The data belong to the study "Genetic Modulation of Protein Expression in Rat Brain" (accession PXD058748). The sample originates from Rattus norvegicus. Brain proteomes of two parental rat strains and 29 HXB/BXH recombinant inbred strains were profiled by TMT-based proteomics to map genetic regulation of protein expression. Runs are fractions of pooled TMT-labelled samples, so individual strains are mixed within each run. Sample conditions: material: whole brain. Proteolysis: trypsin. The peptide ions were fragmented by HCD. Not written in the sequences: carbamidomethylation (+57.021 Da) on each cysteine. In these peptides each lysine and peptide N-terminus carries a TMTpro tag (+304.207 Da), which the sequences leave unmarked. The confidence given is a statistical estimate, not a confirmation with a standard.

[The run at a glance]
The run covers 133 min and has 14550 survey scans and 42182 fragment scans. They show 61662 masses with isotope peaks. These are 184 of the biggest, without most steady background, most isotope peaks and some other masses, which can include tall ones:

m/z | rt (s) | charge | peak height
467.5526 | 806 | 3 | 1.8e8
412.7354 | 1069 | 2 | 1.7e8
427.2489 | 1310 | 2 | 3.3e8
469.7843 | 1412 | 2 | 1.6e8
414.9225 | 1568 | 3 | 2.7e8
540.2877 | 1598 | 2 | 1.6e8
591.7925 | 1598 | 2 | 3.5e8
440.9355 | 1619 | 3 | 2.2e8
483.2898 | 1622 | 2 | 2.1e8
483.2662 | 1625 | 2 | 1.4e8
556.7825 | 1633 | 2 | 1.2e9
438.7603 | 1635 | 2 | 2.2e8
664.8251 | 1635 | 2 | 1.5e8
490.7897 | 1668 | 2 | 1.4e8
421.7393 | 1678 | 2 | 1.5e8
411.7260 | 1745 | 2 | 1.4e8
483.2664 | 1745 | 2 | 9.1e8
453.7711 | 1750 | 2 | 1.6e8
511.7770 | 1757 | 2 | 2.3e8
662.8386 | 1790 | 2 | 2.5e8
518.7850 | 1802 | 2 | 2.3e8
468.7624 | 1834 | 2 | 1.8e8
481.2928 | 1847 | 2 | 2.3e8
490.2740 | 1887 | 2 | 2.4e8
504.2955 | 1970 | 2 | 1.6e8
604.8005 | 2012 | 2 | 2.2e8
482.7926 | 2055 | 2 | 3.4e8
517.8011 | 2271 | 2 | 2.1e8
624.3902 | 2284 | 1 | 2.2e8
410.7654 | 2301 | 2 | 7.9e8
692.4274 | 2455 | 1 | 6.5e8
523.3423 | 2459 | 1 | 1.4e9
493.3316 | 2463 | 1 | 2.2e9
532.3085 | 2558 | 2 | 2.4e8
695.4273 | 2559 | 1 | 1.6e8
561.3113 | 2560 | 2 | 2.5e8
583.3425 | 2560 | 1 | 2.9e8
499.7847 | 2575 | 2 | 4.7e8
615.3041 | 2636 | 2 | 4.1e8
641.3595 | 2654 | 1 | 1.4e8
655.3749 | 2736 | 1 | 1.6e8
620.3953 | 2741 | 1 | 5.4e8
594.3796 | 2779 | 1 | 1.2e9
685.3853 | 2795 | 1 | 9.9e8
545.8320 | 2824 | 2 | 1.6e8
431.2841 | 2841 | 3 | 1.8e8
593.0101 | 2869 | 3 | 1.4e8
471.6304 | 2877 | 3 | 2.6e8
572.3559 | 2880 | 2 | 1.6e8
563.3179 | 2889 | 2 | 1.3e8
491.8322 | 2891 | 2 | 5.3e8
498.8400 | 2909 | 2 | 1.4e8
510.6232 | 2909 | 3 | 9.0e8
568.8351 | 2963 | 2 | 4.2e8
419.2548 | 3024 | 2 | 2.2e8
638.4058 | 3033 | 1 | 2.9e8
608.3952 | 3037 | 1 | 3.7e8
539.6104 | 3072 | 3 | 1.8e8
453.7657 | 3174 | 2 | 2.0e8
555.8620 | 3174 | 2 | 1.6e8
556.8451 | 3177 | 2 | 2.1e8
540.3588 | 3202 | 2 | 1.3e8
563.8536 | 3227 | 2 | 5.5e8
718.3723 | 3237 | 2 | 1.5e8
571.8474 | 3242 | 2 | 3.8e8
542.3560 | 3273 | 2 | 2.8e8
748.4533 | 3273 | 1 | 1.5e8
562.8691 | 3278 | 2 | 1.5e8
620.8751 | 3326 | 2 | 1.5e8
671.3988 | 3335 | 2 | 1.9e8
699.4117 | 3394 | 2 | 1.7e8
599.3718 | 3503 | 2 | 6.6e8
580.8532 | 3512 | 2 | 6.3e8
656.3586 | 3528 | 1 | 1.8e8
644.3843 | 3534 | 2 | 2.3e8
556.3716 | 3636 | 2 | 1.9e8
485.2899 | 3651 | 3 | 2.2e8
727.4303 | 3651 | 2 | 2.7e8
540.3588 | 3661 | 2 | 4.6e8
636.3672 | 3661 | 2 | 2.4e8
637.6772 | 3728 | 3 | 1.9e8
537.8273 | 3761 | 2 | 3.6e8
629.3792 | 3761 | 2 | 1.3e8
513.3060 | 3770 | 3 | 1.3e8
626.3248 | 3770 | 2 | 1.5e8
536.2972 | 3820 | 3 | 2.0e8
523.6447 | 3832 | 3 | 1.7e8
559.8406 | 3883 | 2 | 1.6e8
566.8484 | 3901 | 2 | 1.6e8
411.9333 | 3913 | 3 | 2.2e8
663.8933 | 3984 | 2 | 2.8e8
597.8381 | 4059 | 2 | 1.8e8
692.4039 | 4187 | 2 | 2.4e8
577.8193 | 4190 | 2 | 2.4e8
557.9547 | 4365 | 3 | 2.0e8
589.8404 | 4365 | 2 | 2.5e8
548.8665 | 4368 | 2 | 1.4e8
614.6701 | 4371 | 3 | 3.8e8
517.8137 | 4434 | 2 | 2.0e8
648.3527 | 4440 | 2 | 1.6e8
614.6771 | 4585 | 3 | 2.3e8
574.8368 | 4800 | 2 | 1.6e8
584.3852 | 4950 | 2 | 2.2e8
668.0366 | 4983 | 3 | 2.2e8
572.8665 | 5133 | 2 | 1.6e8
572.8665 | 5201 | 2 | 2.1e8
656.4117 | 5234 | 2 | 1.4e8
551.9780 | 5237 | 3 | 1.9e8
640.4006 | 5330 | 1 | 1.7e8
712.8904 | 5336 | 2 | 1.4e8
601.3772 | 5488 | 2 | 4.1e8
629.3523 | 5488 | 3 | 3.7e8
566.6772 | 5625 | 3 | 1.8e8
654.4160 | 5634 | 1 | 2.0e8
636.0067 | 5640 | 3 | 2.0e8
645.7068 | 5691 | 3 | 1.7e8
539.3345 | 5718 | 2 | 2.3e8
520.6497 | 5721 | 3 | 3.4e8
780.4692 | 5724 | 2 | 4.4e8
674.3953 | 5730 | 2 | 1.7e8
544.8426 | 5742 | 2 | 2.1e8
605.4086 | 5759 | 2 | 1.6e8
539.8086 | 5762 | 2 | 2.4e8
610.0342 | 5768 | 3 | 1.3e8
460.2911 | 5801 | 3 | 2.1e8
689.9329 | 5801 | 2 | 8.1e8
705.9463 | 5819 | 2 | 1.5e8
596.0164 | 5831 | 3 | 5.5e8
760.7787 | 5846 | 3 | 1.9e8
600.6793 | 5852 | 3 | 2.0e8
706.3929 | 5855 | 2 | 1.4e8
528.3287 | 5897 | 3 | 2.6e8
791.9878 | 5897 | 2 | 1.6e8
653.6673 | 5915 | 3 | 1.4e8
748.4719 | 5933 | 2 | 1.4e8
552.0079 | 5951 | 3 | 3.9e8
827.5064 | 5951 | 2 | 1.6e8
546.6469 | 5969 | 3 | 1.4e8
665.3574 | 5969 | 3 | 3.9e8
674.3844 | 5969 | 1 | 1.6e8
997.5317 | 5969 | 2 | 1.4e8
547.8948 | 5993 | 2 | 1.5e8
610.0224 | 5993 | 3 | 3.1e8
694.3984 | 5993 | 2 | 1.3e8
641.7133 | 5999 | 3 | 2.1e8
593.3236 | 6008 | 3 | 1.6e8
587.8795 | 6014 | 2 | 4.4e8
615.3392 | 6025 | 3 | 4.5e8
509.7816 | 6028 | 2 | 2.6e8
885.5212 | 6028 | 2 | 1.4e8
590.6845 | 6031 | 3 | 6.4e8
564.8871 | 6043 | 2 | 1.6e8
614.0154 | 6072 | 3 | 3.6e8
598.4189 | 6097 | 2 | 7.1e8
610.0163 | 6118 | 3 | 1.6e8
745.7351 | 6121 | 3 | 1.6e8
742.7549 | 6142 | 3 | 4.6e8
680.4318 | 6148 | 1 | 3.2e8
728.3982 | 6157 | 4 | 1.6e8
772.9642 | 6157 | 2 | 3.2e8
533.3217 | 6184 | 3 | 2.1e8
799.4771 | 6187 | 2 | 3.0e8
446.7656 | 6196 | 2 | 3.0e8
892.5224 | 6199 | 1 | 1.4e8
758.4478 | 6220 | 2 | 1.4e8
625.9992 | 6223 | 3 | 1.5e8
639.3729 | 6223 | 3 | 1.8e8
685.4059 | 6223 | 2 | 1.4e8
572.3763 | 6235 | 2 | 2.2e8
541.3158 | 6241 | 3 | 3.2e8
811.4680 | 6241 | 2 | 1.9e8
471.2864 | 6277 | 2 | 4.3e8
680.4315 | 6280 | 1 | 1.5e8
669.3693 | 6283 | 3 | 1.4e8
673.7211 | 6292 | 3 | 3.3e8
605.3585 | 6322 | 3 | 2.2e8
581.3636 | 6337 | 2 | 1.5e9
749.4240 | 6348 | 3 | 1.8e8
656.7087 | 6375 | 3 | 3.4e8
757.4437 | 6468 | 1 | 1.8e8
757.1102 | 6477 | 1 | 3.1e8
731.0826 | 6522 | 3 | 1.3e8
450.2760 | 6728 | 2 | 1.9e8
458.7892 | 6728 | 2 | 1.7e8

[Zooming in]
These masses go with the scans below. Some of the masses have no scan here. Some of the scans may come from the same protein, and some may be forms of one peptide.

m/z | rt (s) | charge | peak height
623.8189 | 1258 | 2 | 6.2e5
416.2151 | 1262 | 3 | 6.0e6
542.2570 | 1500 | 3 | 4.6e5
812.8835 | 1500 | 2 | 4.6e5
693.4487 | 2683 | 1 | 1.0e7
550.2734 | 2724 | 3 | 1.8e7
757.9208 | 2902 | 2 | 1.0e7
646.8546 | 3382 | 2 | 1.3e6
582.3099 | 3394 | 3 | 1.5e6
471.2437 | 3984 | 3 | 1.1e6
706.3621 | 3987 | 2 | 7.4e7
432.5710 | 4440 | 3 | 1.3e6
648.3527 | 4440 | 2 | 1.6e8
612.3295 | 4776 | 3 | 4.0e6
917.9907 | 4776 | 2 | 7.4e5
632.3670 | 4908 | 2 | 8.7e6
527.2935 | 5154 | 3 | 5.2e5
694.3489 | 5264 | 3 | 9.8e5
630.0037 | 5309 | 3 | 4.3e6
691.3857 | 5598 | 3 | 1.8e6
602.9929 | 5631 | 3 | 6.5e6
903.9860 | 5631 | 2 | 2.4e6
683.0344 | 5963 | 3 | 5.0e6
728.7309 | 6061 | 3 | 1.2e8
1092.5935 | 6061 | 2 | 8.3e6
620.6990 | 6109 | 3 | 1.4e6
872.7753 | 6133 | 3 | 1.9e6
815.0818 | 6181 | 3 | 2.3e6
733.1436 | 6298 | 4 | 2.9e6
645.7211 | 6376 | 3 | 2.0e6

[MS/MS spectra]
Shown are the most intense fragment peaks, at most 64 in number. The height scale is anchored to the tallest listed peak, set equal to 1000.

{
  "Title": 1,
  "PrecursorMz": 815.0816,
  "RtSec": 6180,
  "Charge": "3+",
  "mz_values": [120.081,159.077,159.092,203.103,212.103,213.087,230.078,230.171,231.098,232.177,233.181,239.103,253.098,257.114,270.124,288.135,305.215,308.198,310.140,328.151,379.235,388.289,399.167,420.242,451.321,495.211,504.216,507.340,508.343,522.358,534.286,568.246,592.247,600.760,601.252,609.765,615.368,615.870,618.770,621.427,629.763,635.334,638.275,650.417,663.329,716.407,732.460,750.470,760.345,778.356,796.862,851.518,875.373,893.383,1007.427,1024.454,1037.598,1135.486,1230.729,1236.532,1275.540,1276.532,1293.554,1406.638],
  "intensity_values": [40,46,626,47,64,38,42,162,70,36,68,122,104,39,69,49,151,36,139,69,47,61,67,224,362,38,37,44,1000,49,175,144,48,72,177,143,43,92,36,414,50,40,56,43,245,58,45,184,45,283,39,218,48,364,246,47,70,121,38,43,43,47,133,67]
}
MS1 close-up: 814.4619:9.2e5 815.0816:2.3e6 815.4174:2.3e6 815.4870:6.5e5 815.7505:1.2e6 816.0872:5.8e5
Labelled peaks: 451.32 [y1], 508.34 [y2], 621.43 [y3], 750.47 [y4], 851.52 [y5], 1037.60 [y6], 420.24 [b1], 534.29 [b2], 663.33 [b3], 778.36 [b4], 893.38 [b5], 1007.43 [b6], 1135.49 [b7], 1236.53 [b8], 1293.55 [b9], 1406.64 [b10], 732.46 [y4-H2O], 760.35 [b4-H2O], 875.37 [b5-H2O], 1275.54 [b9-H2O], 1276.53 [b9-NH3], 635.33 [a3], 159.08 [int. TG], 203.10 [int. TE-CO], 213.09 [int. TE-H2O], 230.08 [int. DN], 231.10 [int. TE], 270.12 [int. WT-H2O], 288.14 [int. WT], 159.09 [immonium W], 305.22 [whole tag]
Matches:
1. DNEDDNQTGLWTELGK, 0.99
From: FKBP-associated protein, isoform CRA_a (Glmn, A6KPI8)

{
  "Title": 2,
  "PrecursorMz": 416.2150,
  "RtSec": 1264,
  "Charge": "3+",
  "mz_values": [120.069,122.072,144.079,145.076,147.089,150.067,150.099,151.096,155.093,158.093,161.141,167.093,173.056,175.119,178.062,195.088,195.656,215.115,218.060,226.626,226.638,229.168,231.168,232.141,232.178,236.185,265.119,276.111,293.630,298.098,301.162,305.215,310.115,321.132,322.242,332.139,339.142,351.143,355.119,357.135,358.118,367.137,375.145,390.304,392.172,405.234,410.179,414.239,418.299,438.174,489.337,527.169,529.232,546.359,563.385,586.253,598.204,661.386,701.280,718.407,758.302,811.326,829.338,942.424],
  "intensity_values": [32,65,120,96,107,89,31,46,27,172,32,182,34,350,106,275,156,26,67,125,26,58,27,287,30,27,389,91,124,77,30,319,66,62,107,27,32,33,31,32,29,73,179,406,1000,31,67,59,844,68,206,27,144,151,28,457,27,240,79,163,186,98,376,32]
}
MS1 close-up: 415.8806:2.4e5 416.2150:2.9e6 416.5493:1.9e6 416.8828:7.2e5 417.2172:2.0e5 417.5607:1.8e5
Labelled peaks: 175.12 [y1], 232.14 [y2], 392.17 [y3], 529.23 [y4], 265.12 [y4++], 586.25 [y5], 293.63 [y5++], 701.28 [y6], 351.14 [y6++], 758.30 [y7], 829.34 [y8], 418.30 [b1], 489.34 [b2], 546.36 [b3], 661.39 [b4], 718.41 [b5], 158.09 [y1-NH3], 215.12 [y2-NH3], 375.15 [y3-NH3], 811.33 [y8-H2O], 390.30 [a1], 167.09 [int. GH-CO], 173.06 [int. GD], 195.09 [int. GH], 218.06 [int. CG], 298.10 [int. HC], 310.12 [int. DGH], 355.12 [int. GHC], 367.14 [int. GDGH], 305.22 [whole tag]
Matches:
1. IAGDGHCGR, 0.99
From: Ubiquitin-like modifier-activating enzyme 5 (Uba5, Q5M7A4)

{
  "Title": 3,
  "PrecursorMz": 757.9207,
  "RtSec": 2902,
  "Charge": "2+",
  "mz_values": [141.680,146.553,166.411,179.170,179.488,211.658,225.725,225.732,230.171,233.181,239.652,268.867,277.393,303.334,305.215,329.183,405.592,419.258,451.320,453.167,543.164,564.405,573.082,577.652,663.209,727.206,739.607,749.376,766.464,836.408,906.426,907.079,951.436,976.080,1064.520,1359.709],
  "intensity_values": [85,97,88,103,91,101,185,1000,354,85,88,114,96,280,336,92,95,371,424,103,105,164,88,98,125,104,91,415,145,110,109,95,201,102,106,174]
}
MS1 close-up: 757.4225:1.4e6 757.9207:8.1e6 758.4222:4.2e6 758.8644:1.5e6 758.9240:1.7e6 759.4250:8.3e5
Labelled peaks: 451.32 [y1], 564.41 [y2], 766.46 [y4], 419.26 [b1], 749.38 [b4], 836.41 [b5], 951.44 [b6], 1064.52 [b7], 305.22 [whole tag]
Matches:
1. NSQDSDLK, 0.80
2. another sequence or form, 0.20
From: Calcium dependent secretion activator 2 (Cadps2, A0A8I6AHC2), if the peptide is right

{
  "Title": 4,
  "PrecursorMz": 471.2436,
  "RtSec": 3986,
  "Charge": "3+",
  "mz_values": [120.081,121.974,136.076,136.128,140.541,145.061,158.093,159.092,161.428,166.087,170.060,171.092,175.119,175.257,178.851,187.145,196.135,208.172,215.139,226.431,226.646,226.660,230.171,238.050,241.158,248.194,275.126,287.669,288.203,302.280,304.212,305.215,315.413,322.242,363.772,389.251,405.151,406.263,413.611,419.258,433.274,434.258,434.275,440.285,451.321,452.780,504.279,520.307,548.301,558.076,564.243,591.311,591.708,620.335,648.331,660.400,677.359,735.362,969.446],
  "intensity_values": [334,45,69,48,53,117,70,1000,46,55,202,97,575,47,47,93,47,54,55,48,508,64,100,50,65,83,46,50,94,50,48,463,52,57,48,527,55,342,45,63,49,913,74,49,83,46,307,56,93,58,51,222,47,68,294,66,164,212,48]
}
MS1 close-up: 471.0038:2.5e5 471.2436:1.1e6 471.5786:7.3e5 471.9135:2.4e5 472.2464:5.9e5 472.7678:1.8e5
Labelled peaks: 175.12 [y1], 288.20 [y2], 389.25 [y3], 504.28 [y4], 591.31 [y5], 648.33 [y6], 735.36 [y7], 434.26 [b1], 620.34 [b2], 677.36 [b3], 158.09 [y1-NH3], 406.26 [a1], 145.06 [int. GS], 187.15 [int. TL-CO], 215.14 [int. TL], 159.09 [immonium W], 305.22 [whole tag]
Matches:
1. EWGSGSDTLR, 0.99
From: Sarcoplasmic/endoplasmic reticulum calcium ATPase 2 (Atp2a2, P11507)

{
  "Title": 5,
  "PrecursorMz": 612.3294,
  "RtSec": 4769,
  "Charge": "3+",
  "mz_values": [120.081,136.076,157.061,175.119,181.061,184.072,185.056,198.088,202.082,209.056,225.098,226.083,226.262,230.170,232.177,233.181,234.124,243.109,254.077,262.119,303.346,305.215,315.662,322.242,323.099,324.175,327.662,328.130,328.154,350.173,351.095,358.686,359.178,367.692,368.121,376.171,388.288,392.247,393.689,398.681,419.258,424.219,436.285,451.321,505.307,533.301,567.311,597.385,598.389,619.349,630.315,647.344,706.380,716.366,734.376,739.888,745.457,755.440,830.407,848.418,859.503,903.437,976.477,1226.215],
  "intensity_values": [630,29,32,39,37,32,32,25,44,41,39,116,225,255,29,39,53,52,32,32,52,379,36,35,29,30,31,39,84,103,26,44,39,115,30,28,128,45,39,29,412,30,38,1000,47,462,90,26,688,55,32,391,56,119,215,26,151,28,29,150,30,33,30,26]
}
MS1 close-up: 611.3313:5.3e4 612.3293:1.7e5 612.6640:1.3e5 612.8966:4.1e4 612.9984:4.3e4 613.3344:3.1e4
Labelled peaks: 451.32 [y1], 598.39 [y2], 745.46 [y3], 859.50 [y4], 419.26 [b1], 533.30 [b2], 647.34 [b3], 734.38 [b4], 848.42 [b5], 976.48 [b6], 630.32 [b3-NH3], 716.37 [b4-H2O], 830.41 [b5-H2O], 505.31 [a2], 619.35 [a3], 706.38 [a4], 184.07 [int. NS-H2O], 202.08 [int. NS], 234.12 [int. NF-CO], 243.11 [int. NQ], 262.12 [int. NF], 120.08 [immonium F], 305.22 [whole tag]
Matches:
1. NNNSNQNFFK, 0.99
From: General vesicular transport factor p115 (Uso1, P41542)

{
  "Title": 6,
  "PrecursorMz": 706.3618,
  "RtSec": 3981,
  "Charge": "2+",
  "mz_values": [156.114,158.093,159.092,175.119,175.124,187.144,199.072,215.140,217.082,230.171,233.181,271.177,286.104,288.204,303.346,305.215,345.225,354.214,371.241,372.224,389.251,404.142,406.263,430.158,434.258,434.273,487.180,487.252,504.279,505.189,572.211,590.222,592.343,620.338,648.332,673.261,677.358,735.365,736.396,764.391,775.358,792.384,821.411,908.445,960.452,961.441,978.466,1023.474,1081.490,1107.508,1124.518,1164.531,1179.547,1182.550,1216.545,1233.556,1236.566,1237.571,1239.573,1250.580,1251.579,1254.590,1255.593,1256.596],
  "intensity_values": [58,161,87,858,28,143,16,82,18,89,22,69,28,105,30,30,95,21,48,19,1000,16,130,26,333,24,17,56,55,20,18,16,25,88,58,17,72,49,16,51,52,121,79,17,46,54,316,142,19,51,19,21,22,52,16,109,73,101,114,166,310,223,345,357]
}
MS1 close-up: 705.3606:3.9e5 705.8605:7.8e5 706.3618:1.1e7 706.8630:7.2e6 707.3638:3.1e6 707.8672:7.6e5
The same neutral mass as scan 4, in a different charge state and at about the same time. The peaks in common include that scan's b2, b3, y1, y2, y3, y4, y6 and y7.
Labelled peaks: 175.12 [y1], 288.20 [y2], 389.25 [y3], 504.28 [y4], 648.33 [y6], 735.37 [y7], 792.38 [y8], 978.47 [y9], 434.26 [b1], 620.34 [b2], 677.36 [b3], 764.39 [b4], 821.41 [b5], 908.45 [b6], 1023.47 [b7], 1124.52 [b8], 158.09 [y1-NH3], 271.18 [y2-NH3], 371.24 [y3-H2O], 372.22 [y3-NH3], 487.25 [y4-NH3], 775.36 [y8-NH3], 960.45 [y9-H2O], 961.44 [y9-NH3], 406.26 [a1], 592.34 [a2], 736.40 [a4], 187.14 [int. TL-CO], 199.07 [int. DT-H2O], 215.14 [int. TL], 217.08 [int. DT], 159.09 [immonium W], 305.22 [whole tag]
Matches:
1. EWGSGSDTLR, 0.99
From: Sarcoplasmic/endoplasmic reticulum calcium ATPase 2 (Atp2a2, P11507)

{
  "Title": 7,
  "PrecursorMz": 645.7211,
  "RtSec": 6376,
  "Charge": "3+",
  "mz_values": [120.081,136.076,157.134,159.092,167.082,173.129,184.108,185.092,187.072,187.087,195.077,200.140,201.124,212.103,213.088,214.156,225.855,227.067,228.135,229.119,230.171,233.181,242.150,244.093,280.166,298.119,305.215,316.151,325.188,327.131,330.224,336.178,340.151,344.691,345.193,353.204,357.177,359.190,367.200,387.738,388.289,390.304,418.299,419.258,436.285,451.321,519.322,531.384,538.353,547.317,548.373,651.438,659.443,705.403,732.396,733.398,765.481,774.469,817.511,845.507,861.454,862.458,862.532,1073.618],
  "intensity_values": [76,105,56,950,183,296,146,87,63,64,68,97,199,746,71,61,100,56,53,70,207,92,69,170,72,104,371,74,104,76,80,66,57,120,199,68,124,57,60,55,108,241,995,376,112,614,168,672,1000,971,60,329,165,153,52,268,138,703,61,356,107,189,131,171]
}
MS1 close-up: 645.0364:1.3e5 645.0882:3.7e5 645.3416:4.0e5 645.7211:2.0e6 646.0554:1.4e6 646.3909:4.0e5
Labelled peaks: 451.32 [y1], 538.35 [y2], 651.44 [y3], 765.48 [y4], 862.53 [y5], 418.30 [b1], 531.38 [b2], 659.44 [b3], 774.47 [b4], 845.51 [b5], 1073.62 [b7], 390.30 [a1], 817.51 [a5], 325.19 [int. PNL], 327.13 [int. DPN], 357.18 [int. LQD], 305.22 [whole tag]
Matches:
1. ILQDALDPNLSK, 0.99
From: Pentatricopeptide repeat-containing protein 2, mitochondrial (Ptcd2, A0A8I5ZPV5)

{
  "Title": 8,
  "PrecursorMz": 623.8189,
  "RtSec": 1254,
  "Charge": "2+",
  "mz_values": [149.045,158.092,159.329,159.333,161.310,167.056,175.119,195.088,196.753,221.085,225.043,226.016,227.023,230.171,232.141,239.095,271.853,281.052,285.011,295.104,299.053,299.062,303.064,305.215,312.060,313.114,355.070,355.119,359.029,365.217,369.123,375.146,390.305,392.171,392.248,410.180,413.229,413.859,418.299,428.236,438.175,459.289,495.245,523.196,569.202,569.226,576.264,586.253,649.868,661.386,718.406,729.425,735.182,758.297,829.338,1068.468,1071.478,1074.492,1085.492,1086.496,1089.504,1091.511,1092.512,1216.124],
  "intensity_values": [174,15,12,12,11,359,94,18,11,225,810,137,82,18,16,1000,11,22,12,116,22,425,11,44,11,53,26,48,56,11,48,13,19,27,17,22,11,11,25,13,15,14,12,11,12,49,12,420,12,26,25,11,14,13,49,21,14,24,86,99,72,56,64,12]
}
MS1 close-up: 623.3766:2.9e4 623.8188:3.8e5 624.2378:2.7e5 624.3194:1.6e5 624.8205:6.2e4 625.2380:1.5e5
The same neutral mass as scan 2, at another charge and at about the same time. Recurring here: scan 2's b4, b5, y1, y2, y3, y5, y7 and y8.
Labelled peaks: 175.12 [y1], 232.14 [y2], 392.17 [y3], 586.25 [y5], 758.30 [y7], 829.34 [y8], 418.30 [b1], 661.39 [b4], 718.41 [b5], 428.24 [b6++], 158.09 [y1-NH3], 375.15 [y3-NH3], 569.23 [y5-NH3], 390.31 [a1], 305.22 [whole tag]
Matches:
1. IAGDGHCGR, 0.99
From: Ubiquitin-like modifier-activating enzyme 5 (Uba5, Q5M7A4)

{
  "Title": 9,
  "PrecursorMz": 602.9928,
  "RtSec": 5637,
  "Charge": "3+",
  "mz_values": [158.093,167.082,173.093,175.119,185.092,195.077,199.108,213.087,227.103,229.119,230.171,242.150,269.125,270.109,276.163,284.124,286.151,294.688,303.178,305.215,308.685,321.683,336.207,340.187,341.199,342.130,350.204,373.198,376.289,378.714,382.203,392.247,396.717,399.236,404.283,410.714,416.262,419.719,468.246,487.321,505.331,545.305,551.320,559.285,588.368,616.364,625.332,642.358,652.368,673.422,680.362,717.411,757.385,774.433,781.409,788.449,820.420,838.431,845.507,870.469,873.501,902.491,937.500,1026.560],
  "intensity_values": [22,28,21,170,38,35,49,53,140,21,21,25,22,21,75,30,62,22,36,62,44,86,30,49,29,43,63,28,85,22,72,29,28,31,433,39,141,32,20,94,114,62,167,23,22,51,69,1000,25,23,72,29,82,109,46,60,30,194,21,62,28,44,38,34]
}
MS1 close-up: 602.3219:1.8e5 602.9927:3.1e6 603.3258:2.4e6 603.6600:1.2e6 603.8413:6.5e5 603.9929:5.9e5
Labelled peaks: 175.12 [y1], 303.18 [y2], 416.26 [y3], 545.31 [y4], 642.36 [y5], 321.68 [y5++], 757.39 [y6], 870.47 [y7], 1026.56 [y9], 404.28 [b1], 551.32 [b2], 680.36 [b3], 781.41 [b4], 838.43 [b5], 937.50 [b6], 158.09 [y1-NH3], 286.15 [y2-NH3], 399.24 [y3-NH3], 625.33 [y5-NH3], 487.32 [b2-CH4SO], 616.36 [b3-CH4SO], 717.41 [b4-CH4SO], 774.43 [b5-CH4SO], 820.42 [b5-H2O], 873.50 [b6-CH4SO], 376.29 [a1], 652.37 [a3], 185.09 [int. DP-CO], 199.11 [int. PE-CO], 213.09 [int. DP], 227.10 [int. PE], 229.12 [int. ID], 242.15 [int. IQ], 340.19 [int. PEI], 342.13 [int. DPE], 468.25 [int. PEIQ], 305.22 [whole tag]
Matches:
1. VM(ox)ETGVIDPEIQR, 0.99
From: Contactin-associated protein 1 (Cntnap1, P97846)

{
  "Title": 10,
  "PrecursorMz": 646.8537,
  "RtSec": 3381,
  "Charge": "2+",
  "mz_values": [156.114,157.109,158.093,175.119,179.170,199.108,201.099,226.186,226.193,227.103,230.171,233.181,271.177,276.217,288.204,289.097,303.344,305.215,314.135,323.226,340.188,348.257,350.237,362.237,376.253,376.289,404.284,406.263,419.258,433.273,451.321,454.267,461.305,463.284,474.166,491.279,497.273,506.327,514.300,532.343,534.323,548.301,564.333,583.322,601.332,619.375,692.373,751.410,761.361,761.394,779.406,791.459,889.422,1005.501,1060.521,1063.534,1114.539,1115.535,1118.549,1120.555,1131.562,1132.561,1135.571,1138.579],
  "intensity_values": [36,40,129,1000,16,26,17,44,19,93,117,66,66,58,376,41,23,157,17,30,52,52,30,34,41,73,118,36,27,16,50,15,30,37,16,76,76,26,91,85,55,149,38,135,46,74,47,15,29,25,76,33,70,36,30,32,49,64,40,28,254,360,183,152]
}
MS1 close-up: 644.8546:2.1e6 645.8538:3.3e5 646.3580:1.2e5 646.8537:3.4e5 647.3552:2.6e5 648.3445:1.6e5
Labelled peaks: 175.12 [y1], 288.20 [y2], 514.30 [y4], 601.33 [y5], 761.36 [y6], 889.42 [y7], 404.28 [b1], 532.34 [b2], 692.37 [b3], 779.41 [b4], 1005.50 [b6], 157.11 [y1-H2O], 158.09 [y1-NH3], 271.18 [y2-NH3], 497.27 [y4-NH3], 583.32 [y5-H2O], 761.39 [b4-H2O], 376.29 [a1], 751.41 [a4], 199.11 [int. PE-CO], 227.10 [int. PE], 289.10 [int. QC], 314.14 [int. SPE], 340.19 [int. PEL], 474.17 [int. CSPE], 305.22 [whole tag]
Matches:
1. VQCSPELR, 0.99
From: Frizzled-2 (Fzd2, Q08464)

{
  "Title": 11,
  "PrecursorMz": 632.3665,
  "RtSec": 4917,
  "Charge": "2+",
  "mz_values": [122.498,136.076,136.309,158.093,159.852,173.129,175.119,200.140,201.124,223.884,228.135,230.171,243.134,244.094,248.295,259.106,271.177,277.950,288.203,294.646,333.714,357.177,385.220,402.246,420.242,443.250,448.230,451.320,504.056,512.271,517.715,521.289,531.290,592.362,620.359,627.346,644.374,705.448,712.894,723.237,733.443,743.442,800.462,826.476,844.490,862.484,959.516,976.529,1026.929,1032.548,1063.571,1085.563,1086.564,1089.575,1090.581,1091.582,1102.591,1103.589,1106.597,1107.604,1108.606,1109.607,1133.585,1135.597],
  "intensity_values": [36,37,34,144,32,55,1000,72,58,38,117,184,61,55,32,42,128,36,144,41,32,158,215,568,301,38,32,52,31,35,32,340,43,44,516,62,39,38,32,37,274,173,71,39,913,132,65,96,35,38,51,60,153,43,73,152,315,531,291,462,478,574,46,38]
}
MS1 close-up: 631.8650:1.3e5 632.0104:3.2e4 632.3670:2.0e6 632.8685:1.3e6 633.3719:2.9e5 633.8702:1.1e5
Labelled peaks: 175.12 [y1], 288.20 [y2], 402.25 [y3], 531.29 [y4], 644.37 [y5], 743.44 [y6], 844.49 [y7], 420.24 [b1], 521.29 [b2], 620.36 [b3], 733.44 [b4], 862.48 [b5], 976.53 [b6], 158.09 [y1-NH3], 271.18 [y2-NH3], 385.22 [y3-NH3], 627.35 [y5-NH3], 826.48 [y7-H2O], 592.36 [a3], 705.45 [a4], 173.13 [int. TV-CO], 200.14 [int. NL-CO], 201.12 [int. TV], 228.14 [int. NL], 243.13 [int. IE], 244.09 [int. EN], 357.18 [int. IEN], 443.25 [int. TVIE]
Matches:
1. DTVIENLR, 0.99
From: General vesicular transport factor p115 (Uso1, P41542)

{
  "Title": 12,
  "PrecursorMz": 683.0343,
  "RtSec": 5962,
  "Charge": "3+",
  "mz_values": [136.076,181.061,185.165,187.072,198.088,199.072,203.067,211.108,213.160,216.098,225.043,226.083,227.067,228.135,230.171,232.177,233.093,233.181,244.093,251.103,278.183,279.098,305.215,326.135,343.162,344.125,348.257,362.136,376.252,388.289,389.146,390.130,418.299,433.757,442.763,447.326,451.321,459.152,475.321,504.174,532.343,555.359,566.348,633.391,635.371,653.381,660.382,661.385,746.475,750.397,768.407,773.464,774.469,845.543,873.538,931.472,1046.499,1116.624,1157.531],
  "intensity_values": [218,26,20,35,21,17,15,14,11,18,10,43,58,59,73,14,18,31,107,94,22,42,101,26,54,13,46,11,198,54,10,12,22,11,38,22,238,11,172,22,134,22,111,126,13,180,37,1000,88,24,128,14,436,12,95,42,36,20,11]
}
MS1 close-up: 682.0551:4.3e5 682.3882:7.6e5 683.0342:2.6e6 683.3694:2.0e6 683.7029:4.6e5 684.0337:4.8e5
Labelled peaks: 451.32 [y1], 566.35 [y2], 653.38 [y3], 768.41 [y4], 931.47 [y5], 1046.50 [y6], 376.25 [b1], 475.32 [b2], 532.34 [b3], 661.39 [b4], 774.47 [b5], 873.54 [b6], 1116.62 [b8], 635.37 [y3-H2O], 750.40 [y4-H2O], 1157.53 [y7-NH3], 348.26 [a1], 447.33 [a2], 633.39 [a4], 746.48 [a5], 845.54 [a6], 185.17 [int. IV-CO], 187.07 [int. GE], 203.07 [int. DS], 213.16 [int. IV], 216.10 [int. QD-CO], 228.14 [int. VQ], 244.09 [int. QD], 251.10 [int. DY-CO], 279.10 [int. DY], 343.16 [int. VQD], 136.08 [immonium Y], 305.22 [whole tag]
Matches:
1. AVGEIVQDYDSDK, 0.99
From: Copine-8 (Cpne8, B5DEX3)

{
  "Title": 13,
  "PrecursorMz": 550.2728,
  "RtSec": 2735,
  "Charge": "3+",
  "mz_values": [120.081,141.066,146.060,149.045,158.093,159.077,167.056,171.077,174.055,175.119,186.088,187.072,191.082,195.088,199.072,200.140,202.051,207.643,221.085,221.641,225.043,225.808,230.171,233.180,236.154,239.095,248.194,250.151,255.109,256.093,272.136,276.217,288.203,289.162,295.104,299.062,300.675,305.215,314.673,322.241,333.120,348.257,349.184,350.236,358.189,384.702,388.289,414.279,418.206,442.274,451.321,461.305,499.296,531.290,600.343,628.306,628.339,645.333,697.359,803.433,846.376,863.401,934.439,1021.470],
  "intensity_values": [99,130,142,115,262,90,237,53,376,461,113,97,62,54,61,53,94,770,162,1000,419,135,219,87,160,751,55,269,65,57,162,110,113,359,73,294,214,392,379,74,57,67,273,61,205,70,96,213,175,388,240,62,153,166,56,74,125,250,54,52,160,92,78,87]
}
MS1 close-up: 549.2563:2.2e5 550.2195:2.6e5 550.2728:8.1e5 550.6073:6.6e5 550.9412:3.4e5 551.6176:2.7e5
Labelled peaks: 175.12 [y1], 289.16 [y2], 418.21 [y3], 442.27 [b1], 221.64 [b1++], 499.30 [b2], 250.15 [b2++], 628.34 [b3], 314.67 [b3++], 358.19 [b4++], 158.09 [y1-NH3], 272.14 [y2-NH3], 697.36 [b4-H2O], 349.18 [b4-H2O++], 414.28 [a1], 600.34 [a3], 305.22 [whole tag]
Matches:
1. HGESSWNQENR via the M+1 peak, 0.30
2. ETNEQDEGVAPR, 0.30
3. another sequence or form, 0.40

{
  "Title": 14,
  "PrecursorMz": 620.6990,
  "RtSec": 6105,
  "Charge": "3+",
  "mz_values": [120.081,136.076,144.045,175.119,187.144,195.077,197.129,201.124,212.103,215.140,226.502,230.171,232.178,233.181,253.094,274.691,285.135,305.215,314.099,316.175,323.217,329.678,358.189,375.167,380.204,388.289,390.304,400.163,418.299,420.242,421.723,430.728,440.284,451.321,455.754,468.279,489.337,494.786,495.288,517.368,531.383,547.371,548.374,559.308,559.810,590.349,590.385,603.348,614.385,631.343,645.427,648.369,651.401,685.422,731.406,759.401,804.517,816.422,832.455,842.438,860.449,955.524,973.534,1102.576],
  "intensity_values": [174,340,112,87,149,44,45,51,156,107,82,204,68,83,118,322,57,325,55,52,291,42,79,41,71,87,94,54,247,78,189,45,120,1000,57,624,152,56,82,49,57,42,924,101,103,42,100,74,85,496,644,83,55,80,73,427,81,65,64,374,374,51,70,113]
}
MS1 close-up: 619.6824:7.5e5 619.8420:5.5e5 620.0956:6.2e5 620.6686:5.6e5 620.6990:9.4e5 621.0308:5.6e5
Labelled peaks: 451.32 [y1], 548.37 [y2], 274.69 [y2++], 645.43 [y3], 323.22 [y3++], 468.28 [b1], 631.34 [b2], 759.40 [b3], 860.45 [b4], 973.53 [b5], 1102.58 [b6], 842.44 [b4-H2O], 955.52 [b5-H2O], 440.28 [a1], 603.35 [a2], 731.41 [a3], 832.46 [a4], 187.14 [int. TI-CO], 197.13 [int. TI-H2O], 215.14 [int. TI], 136.08 [immonium Y], 305.22 [whole tag]
Matches:
1. YYQTIEIPPK, 0.99
From: Complement C3 (C3, A6KQR3)

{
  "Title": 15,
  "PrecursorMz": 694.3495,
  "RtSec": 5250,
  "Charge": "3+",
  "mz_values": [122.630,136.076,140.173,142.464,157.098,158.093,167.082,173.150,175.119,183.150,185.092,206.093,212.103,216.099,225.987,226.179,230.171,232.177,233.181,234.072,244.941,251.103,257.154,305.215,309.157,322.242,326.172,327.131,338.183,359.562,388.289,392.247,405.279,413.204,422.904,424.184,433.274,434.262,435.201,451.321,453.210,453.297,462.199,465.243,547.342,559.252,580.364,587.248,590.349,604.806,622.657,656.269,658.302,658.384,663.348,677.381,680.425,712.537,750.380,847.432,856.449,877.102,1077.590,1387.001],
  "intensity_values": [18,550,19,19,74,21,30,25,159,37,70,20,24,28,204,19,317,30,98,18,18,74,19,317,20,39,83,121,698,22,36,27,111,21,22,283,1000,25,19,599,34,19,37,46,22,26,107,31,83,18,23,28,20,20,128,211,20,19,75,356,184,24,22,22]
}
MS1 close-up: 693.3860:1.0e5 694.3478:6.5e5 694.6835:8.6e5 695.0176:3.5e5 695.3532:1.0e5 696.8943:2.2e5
Labelled peaks: 175.12 [y1], 338.18 [y2], 453.21 [y3], 663.35 [y5], 750.38 [y6], 847.43 [y7], 433.27 [b1], 856.45 [b6], 158.09 [y1-NH3], 435.20 [y3-H2O], 405.28 [a1], 157.10 [int. PS-CO], 167.08 [int. PS-H2O], 185.09 [int. PS], 212.10 [int. PGG], 216.10 [int. SQ], 251.10 [int. YS], 309.16 [int. PPGG], 326.17 [int. PLD], 327.13 [int. PGGD], 413.20 [int. SPLD], 424.18 [int. PPGGD], 587.25 [int. PPGGDY], 136.08 [immonium Y], 305.22 [whole tag]
Matches:
1. QPPGGDYSQPSPLDYR, 0.99
From: Membrane-associated guanylate kinase, WW and PDZ domain-containing protein 2 (Magi2, O88382)

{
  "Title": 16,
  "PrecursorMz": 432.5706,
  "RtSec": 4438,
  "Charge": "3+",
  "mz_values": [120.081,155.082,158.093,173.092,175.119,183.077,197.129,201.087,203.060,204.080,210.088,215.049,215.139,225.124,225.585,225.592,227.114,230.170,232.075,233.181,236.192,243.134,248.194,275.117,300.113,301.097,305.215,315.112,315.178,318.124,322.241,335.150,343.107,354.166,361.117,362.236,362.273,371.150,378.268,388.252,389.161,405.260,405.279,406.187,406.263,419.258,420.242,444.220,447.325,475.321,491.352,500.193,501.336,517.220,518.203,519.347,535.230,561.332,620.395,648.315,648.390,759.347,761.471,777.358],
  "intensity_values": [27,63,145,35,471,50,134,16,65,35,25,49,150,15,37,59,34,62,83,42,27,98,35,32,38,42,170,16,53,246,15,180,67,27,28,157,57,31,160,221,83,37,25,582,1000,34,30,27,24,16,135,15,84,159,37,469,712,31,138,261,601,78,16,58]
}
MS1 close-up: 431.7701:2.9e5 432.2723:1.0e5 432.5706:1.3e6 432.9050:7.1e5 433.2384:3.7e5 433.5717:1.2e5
Labelled peaks: 175.12 [y1], 335.15 [y2], 406.19 [y3], 535.23 [y4], 648.32 [y5], 777.36 [y6], 406.26 [b1], 519.35 [b2], 648.39 [b3], 761.47 [b4], 158.09 [y1-NH3], 318.12 [y2-NH3], 389.16 [y3-NH3], 517.22 [y4-H2O], 518.20 [y4-NH3], 759.35 [y6-H2O], 501.34 [b2-H2O], 378.27 [a1], 491.35 [a2], 620.40 [a3], 173.09 [int. EA-CO], 183.08 [int. EA-H2O], 201.09 [int. EA], 204.08 [int. AC-CO], 215.14 [int. LE-CO], 225.12 [int. LE-H2O], 232.08 [int. AC], 243.13 [int. LE], 343.11 [int. EAC-H2O], 361.12 [int. EAC], 305.22 [whole tag]
Matches:
1. TLEIEACR, 0.99
From: Neurofilament light polypeptide (Nefl, P19527)

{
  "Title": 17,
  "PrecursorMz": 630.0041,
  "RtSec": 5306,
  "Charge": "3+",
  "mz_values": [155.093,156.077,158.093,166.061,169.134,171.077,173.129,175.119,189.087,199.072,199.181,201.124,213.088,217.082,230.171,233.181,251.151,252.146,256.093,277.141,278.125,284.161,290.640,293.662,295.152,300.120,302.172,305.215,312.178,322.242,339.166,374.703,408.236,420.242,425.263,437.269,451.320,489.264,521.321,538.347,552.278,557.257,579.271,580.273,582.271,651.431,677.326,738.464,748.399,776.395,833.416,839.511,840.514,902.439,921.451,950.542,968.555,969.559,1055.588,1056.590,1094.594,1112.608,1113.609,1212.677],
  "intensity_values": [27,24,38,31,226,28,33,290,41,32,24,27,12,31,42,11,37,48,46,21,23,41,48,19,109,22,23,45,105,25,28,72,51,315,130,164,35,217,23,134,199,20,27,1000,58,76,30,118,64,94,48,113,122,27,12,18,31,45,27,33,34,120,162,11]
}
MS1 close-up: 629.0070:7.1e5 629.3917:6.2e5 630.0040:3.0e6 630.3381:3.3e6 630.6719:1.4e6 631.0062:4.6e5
Labelled peaks: 175.12 [y1], 312.18 [y2], 425.26 [y3], 538.35 [y4], 651.43 [y5], 738.46 [y6], 839.51 [y7], 968.56 [y8], 1055.59 [y9], 1112.61 [y10], 420.24 [b1], 580.27 [b2], 677.33 [b3], 776.40 [b4], 833.42 [b5], 158.09 [y1-NH3], 295.15 [y2-NH3], 408.24 [y3-NH3], 521.32 [y4-NH3], 950.54 [y8-H2O], 1094.59 [y10-H2O], 902.44 [b6-H2O], 552.28 [a2], 748.40 [a4], 171.08 [int. TS-H2O], 173.13 [int. SL-CO], 189.09 [int. TS], 199.07 [int. SE-H2O], 201.12 [int. SL], 217.08 [int. SE], 251.15 [int. IH], 284.16 [int. TSL-H2O], 302.17 [int. TSL], 305.22 [whole tag], 840.51 [y7 13C], 1056.59 [y9 13C], 1113.61 [y10 13C]
Matches:
1. DCPVGSETSLIIHR, 0.99
From: Membrane-associated guanylate kinase, WW and PDZ domain-containing protein 2 (Magi2, O88382)

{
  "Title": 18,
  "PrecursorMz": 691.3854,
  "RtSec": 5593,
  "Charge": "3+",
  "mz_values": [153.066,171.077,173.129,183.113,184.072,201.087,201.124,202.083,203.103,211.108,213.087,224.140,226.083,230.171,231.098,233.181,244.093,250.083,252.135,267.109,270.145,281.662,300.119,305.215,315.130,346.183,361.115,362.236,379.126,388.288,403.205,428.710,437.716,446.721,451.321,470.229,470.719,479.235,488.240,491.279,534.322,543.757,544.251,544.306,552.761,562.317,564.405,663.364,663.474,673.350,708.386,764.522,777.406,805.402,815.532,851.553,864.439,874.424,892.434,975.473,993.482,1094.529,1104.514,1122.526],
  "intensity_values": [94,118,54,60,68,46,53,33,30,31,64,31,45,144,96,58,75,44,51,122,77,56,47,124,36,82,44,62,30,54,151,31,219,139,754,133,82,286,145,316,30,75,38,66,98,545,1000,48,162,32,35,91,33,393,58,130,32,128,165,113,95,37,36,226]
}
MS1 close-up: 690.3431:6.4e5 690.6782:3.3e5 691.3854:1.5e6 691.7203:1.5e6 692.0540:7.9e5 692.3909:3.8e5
Labelled peaks: 451.32 [y1], 564.41 [y2], 663.47 [y3], 764.52 [y4], 851.55 [y5], 362.24 [b1], 491.28 [b2], 562.32 [b3], 805.40 [b5], 892.43 [b6], 993.48 [b7], 1122.53 [b8], 544.31 [b3-H2O], 673.35 [b4-H2O], 874.42 [b6-H2O], 975.47 [b7-H2O], 1104.51 [b8-H2O], 534.32 [a3], 777.41 [a5], 864.44 [a6], 1094.53 [a8], 173.13 [int. TV-CO], 183.11 [int. TV-H2O], 184.07 [int. NS-H2O], 201.09 [int. EA], 201.12 [int. TV], 202.08 [int. NS], 203.10 [int. TE-CO], 213.09 [int. TE-H2O], 226.08 [int. EN-H2O], 231.10 [int. TE], 244.09 [int. EN], 315.13 [int. AEN], 305.22 [whole tag]
Matches:
1. GEAENSTEVSTVLK, 0.99
From: Serine/threonine-protein kinase N1 (Pkn1, Q63433)

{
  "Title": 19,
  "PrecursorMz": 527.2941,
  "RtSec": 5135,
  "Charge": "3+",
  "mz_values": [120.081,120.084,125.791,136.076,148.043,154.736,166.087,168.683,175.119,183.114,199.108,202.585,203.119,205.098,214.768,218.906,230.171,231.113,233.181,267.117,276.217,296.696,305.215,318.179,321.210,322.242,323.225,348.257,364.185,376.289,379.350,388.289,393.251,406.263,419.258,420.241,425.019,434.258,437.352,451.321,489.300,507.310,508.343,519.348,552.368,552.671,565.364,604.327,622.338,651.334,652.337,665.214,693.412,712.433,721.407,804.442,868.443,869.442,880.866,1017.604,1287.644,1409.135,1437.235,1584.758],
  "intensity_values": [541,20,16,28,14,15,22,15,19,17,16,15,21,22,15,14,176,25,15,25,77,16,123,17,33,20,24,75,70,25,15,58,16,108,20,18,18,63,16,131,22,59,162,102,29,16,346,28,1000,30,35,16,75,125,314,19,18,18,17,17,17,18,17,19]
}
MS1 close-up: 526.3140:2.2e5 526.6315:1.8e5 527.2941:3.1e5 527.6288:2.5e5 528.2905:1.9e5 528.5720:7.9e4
Labelled peaks: 451.32 [y1], 508.34 [y2], 565.36 [y3], 712.43 [y4], 406.26 [b1], 507.31 [b2], 622.34 [b3], 721.41 [b4], 868.44 [b5], 489.30 [b2-H2O], 604.33 [b3-H2O], 804.44 [b5-CH4SO], 693.41 [a4], 205.10 [int. FG], 120.08 [immonium F], 305.22 [whole tag], 869.44 [b5 13C]
Matches:
1. TTDVM(ox)FGGK, 0.99
From: Adenosylhomocysteinase-like 1 (Ahcyl1, A0A8L2UQN5)

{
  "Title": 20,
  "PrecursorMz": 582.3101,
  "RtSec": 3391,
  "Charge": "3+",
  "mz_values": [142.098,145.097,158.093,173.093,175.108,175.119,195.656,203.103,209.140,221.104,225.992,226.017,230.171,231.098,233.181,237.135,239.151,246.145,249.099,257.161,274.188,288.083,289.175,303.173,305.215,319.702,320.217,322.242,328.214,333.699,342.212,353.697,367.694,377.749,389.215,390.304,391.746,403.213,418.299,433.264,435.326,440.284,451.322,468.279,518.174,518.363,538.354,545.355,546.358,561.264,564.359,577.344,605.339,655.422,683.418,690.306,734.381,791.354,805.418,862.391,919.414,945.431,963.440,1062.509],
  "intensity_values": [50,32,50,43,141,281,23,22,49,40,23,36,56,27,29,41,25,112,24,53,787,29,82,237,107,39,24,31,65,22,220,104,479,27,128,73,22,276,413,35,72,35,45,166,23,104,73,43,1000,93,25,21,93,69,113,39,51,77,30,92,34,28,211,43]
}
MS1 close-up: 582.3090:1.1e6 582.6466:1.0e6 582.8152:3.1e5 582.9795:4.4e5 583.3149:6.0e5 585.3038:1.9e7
Labelled peaks: 175.12 [y1], 274.19 [y2], 389.22 [y3], 561.26 [y5], 690.31 [y6], 791.35 [y7], 862.39 [y8], 963.44 [y9], 1062.51 [y10], 418.30 [b1], 546.36 [b2], 683.42 [b3], 342.21 [b3++], 391.75 [b4++], 158.09 [y1-NH3], 257.16 [y2-NH3], 945.43 [y9-H2O], 333.70 [b3-NH3++], 433.26 [b5-H2O++], 390.30 [a1], 518.36 [a2], 655.42 [a3], 145.10 [int. TA-CO], 173.09 [int. TA], 203.10 [int. TE-CO], 209.14 [int. HV-CO], 231.10 [int. TE], 237.14 [int. HV], 288.08 [int. GDD], 305.22 [whole tag]
Matches:
1. LQHVTATEGDDVR, 0.99
From: Leucine rich repeat and Ig domain containing 3 (Lingo3, A0ABK0LAU1)

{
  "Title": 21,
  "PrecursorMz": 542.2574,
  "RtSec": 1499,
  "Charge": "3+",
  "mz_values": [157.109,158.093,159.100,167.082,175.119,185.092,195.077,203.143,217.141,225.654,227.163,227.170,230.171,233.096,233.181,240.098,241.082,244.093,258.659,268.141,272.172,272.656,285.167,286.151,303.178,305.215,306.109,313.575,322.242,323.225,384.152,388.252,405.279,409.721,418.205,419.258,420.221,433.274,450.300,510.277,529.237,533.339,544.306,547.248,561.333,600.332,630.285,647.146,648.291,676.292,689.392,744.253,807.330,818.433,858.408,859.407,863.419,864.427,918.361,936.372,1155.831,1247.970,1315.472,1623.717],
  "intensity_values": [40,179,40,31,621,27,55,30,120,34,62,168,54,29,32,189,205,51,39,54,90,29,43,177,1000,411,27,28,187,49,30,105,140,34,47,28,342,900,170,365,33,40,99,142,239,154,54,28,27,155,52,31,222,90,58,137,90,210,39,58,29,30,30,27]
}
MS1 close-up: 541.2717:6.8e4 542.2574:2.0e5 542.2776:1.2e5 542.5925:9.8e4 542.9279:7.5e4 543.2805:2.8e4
Labelled peaks: 175.12 [y1], 303.18 [y2], 418.21 [y3], 547.25 [y4], 676.29 [y5], 807.33 [y6], 936.37 [y7], 433.27 [b1], 561.33 [b2], 689.39 [b3], 818.43 [b4], 157.11 [y1-H2O], 158.09 [y1-NH3], 285.17 [y2-H2O], 286.15 [y2-NH3], 529.24 [y4-H2O], 918.36 [y7-H2O], 544.31 [b2-NH3], 405.28 [a1], 533.34 [a2], 244.09 [int. DQ], 305.22 [whole tag]
Matches:
1. QQQEMEEDQR, 0.99
From: Focal adhesion kinase 1 (Ptk2, O35346)

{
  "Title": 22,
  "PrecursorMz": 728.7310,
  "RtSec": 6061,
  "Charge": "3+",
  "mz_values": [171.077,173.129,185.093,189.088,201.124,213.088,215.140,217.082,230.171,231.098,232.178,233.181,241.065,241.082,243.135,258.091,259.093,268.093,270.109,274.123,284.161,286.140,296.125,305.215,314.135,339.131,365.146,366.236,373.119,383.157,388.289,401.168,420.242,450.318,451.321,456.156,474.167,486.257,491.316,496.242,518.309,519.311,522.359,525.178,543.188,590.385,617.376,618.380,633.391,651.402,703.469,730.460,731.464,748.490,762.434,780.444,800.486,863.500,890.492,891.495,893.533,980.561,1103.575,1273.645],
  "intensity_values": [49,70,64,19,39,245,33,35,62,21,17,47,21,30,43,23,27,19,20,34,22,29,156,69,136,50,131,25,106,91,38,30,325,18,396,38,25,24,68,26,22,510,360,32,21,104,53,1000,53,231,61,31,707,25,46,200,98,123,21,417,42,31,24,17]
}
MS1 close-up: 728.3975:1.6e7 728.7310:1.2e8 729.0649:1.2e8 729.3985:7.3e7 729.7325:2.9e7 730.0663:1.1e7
Labelled peaks: 451.32 [y1], 522.36 [y2], 651.40 [y3], 780.44 [y4], 893.53 [y5], 980.56 [y6], 420.24 [b1], 519.31 [b2], 618.38 [b3], 731.46 [b4], 891.50 [b5], 1103.58 [b7], 633.39 [y3-H2O], 762.43 [y4-H2O], 1273.65 [b9-H2O], 491.32 [a2], 590.39 [a3], 703.47 [a4], 863.50 [a5], 171.08 [int. TS-H2O], 173.13 [int. SL-CO], 185.09 [int. PD-CO], 189.09 [int. TS], 201.12 [int. SL], 213.09 [int. PD], 215.14 [int. LE-CO], 217.08 [int. DT], 231.10 [int. EE-CO], 241.08 [int. EE-H2O], 243.14 [int. LE], 258.09 [int. CP], 259.09 [int. EE], 274.12 [int. IC], 296.13 [int. PDT-H2O], 314.14 [int. PDT], 373.12 [int. CPD], 401.17 [int. PDTS], 474.17 [int. CPDT], 305.22 [whole tag]
Matches:
1. DVVICPDTSLEEAK, 0.99
From: Parkinson disease protein 7 homolog (Park7, O88767)

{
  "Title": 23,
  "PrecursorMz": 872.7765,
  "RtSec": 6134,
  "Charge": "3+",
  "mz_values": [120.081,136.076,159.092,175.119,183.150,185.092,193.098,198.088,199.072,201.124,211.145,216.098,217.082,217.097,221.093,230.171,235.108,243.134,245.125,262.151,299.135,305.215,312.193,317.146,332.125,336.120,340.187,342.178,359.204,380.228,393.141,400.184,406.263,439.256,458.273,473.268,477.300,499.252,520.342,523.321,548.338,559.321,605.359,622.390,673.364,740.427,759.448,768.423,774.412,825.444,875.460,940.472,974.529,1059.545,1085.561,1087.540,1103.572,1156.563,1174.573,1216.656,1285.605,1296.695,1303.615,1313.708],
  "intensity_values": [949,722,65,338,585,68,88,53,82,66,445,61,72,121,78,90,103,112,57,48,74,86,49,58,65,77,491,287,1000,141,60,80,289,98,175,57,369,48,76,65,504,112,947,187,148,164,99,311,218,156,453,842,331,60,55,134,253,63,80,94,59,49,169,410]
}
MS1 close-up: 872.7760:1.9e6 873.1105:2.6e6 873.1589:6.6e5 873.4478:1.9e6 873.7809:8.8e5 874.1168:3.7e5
Labelled peaks: 175.12 [y1], 262.15 [y2], 359.20 [y3], 458.27 [y4], 559.32 [y5], 673.36 [y6], 774.41 [y7], 875.46 [y8], 974.53 [y9], 1103.57 [y10], 1216.66 [y11], 1313.71 [y12], 406.26 [b1], 477.30 [b2], 548.34 [b3], 605.36 [b4], 768.42 [b5], 825.44 [b6], 940.47 [b7], 1087.54 [b8], 1174.57 [b9], 1303.62 [b10], 245.13 [y2-NH3], 342.18 [y3-NH3], 1085.56 [y10-H2O], 1156.56 [b9-H2O], 1285.61 [b10-H2O], 520.34 [a3], 740.43 [a5], 1059.55 [a8], 183.15 [int. PL-CO], 185.09 [int. PS], 193.10 [int. GY-CO], 198.09 [int. TN-H2O], 199.07 [int. SE-H2O], 201.12 [int. VT], 211.15 [int. PL], 216.10 [int. TN], 217.08 [int. SE], 217.10 [int. FS-H2O], 221.09 [int. GY], 235.11 [int. FS], 243.13 [int. LE], 299.14 [int. TTN-H2O], 317.15 [int. TTN], 336.12 [int. YGD], 340.19 [int. EPL], 393.14 [int. GYGD], 439.26 [int. PLEV], 120.08 [immonium F], 136.08 [immonium Y], 305.22 [whole tag]
Matches:
1. TAAGYGDFSEPLEVTTNTVPSR, 0.99
From: receptor protein-tyrosine kinase (Epha4, D3ZZK3)

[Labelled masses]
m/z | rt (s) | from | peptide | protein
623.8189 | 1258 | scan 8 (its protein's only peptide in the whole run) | IAGDGHCGR | Uba5 (rests on one peptide)
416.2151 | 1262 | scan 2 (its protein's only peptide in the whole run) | IAGDGHCGR | Uba5 (rests on one peptide)
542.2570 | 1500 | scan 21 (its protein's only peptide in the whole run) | QQQEMEEDQR | Ptk2 (rests on one peptide)
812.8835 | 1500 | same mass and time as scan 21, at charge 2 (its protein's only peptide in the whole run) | QQQEMEEDQR | Ptk2 (rests on one peptide)
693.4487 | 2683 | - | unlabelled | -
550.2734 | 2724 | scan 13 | HGESSWNQENR via the M+1 peak (only a guess) | -
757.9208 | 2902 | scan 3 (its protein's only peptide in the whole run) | NSQDSDLK (uncertain) | Cadps2, if the peptide is right (rests on one peptide)
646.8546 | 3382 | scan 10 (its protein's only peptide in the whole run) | VQCSPELR | Fzd2 (rests on one peptide)
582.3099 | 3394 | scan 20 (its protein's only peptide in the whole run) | LQHVTATEGDDVR | Lingo3 (rests on one peptide)
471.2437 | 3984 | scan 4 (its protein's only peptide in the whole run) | EWGSGSDTLR | Atp2a2 (rests on one peptide)
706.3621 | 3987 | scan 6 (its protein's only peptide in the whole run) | EWGSGSDTLR | Atp2a2 (rests on one peptide)
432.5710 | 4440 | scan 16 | TLEIEACR | Nefl
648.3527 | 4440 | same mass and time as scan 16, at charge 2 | TLEIEACR | Nefl
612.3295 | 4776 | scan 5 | NNNSNQNFFK | Uso1
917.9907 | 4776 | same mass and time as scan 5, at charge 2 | NNNSNQNFFK | Uso1
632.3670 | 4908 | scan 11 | DTVIENLR | Uso1
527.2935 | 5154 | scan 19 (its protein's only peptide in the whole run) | TTDVM(ox)FGGK | Ahcyl1 (rests on one peptide)
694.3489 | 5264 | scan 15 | QPPGGDYSQPSPLDYR | Magi2
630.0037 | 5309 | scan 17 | DCPVGSETSLIIHR | Magi2
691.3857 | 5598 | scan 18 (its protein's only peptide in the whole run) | GEAENSTEVSTVLK | Pkn1 (rests on one peptide)
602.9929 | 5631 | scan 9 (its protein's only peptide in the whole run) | VM(ox)ETGVIDPEIQR | Cntnap1 (rests on one peptide)
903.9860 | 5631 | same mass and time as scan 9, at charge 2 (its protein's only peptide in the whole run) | VM(ox)ETGVIDPEIQR | Cntnap1 (rests on one peptide)
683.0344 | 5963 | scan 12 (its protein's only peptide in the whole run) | AVGEIVQDYDSDK | Cpne8 (rests on one peptide)
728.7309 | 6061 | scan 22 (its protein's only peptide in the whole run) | DVVICPDTSLEEAK | Park7 (rests on one peptide)
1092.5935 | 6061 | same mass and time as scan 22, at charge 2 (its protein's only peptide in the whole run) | DVVICPDTSLEEAK | Park7 (rests on one peptide)
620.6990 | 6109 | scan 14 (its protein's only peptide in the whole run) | YYQTIEIPPK | Complement C3 (A6KQR3) (rests on one peptide)
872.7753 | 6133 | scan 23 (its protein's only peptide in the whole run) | TAAGYGDFSEPLEVTTNTVPSR | Epha4 (rests on one peptide)
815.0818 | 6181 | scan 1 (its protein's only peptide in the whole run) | DNEDDNQTGLWTELGK | Glmn (rests on one peptide)
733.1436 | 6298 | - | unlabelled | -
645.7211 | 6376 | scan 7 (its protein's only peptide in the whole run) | ILQDALDPNLSK | Ptcd2 (rests on one peptide)

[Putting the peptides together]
- Scans 5 and 11: 2 peptides of General vesicular transport factor p115 (Uso1, P41542). These scans cover residues 242-251 and 757-764 of its 959 residues.
- Scans 15 and 17: 2 peptides of Membrane-associated guanylate kinase, WW and PDZ domain-containing protein 2 (Magi2, O88382). These scans cover residues 668-681 and 1102-1117 of its 1277 residues.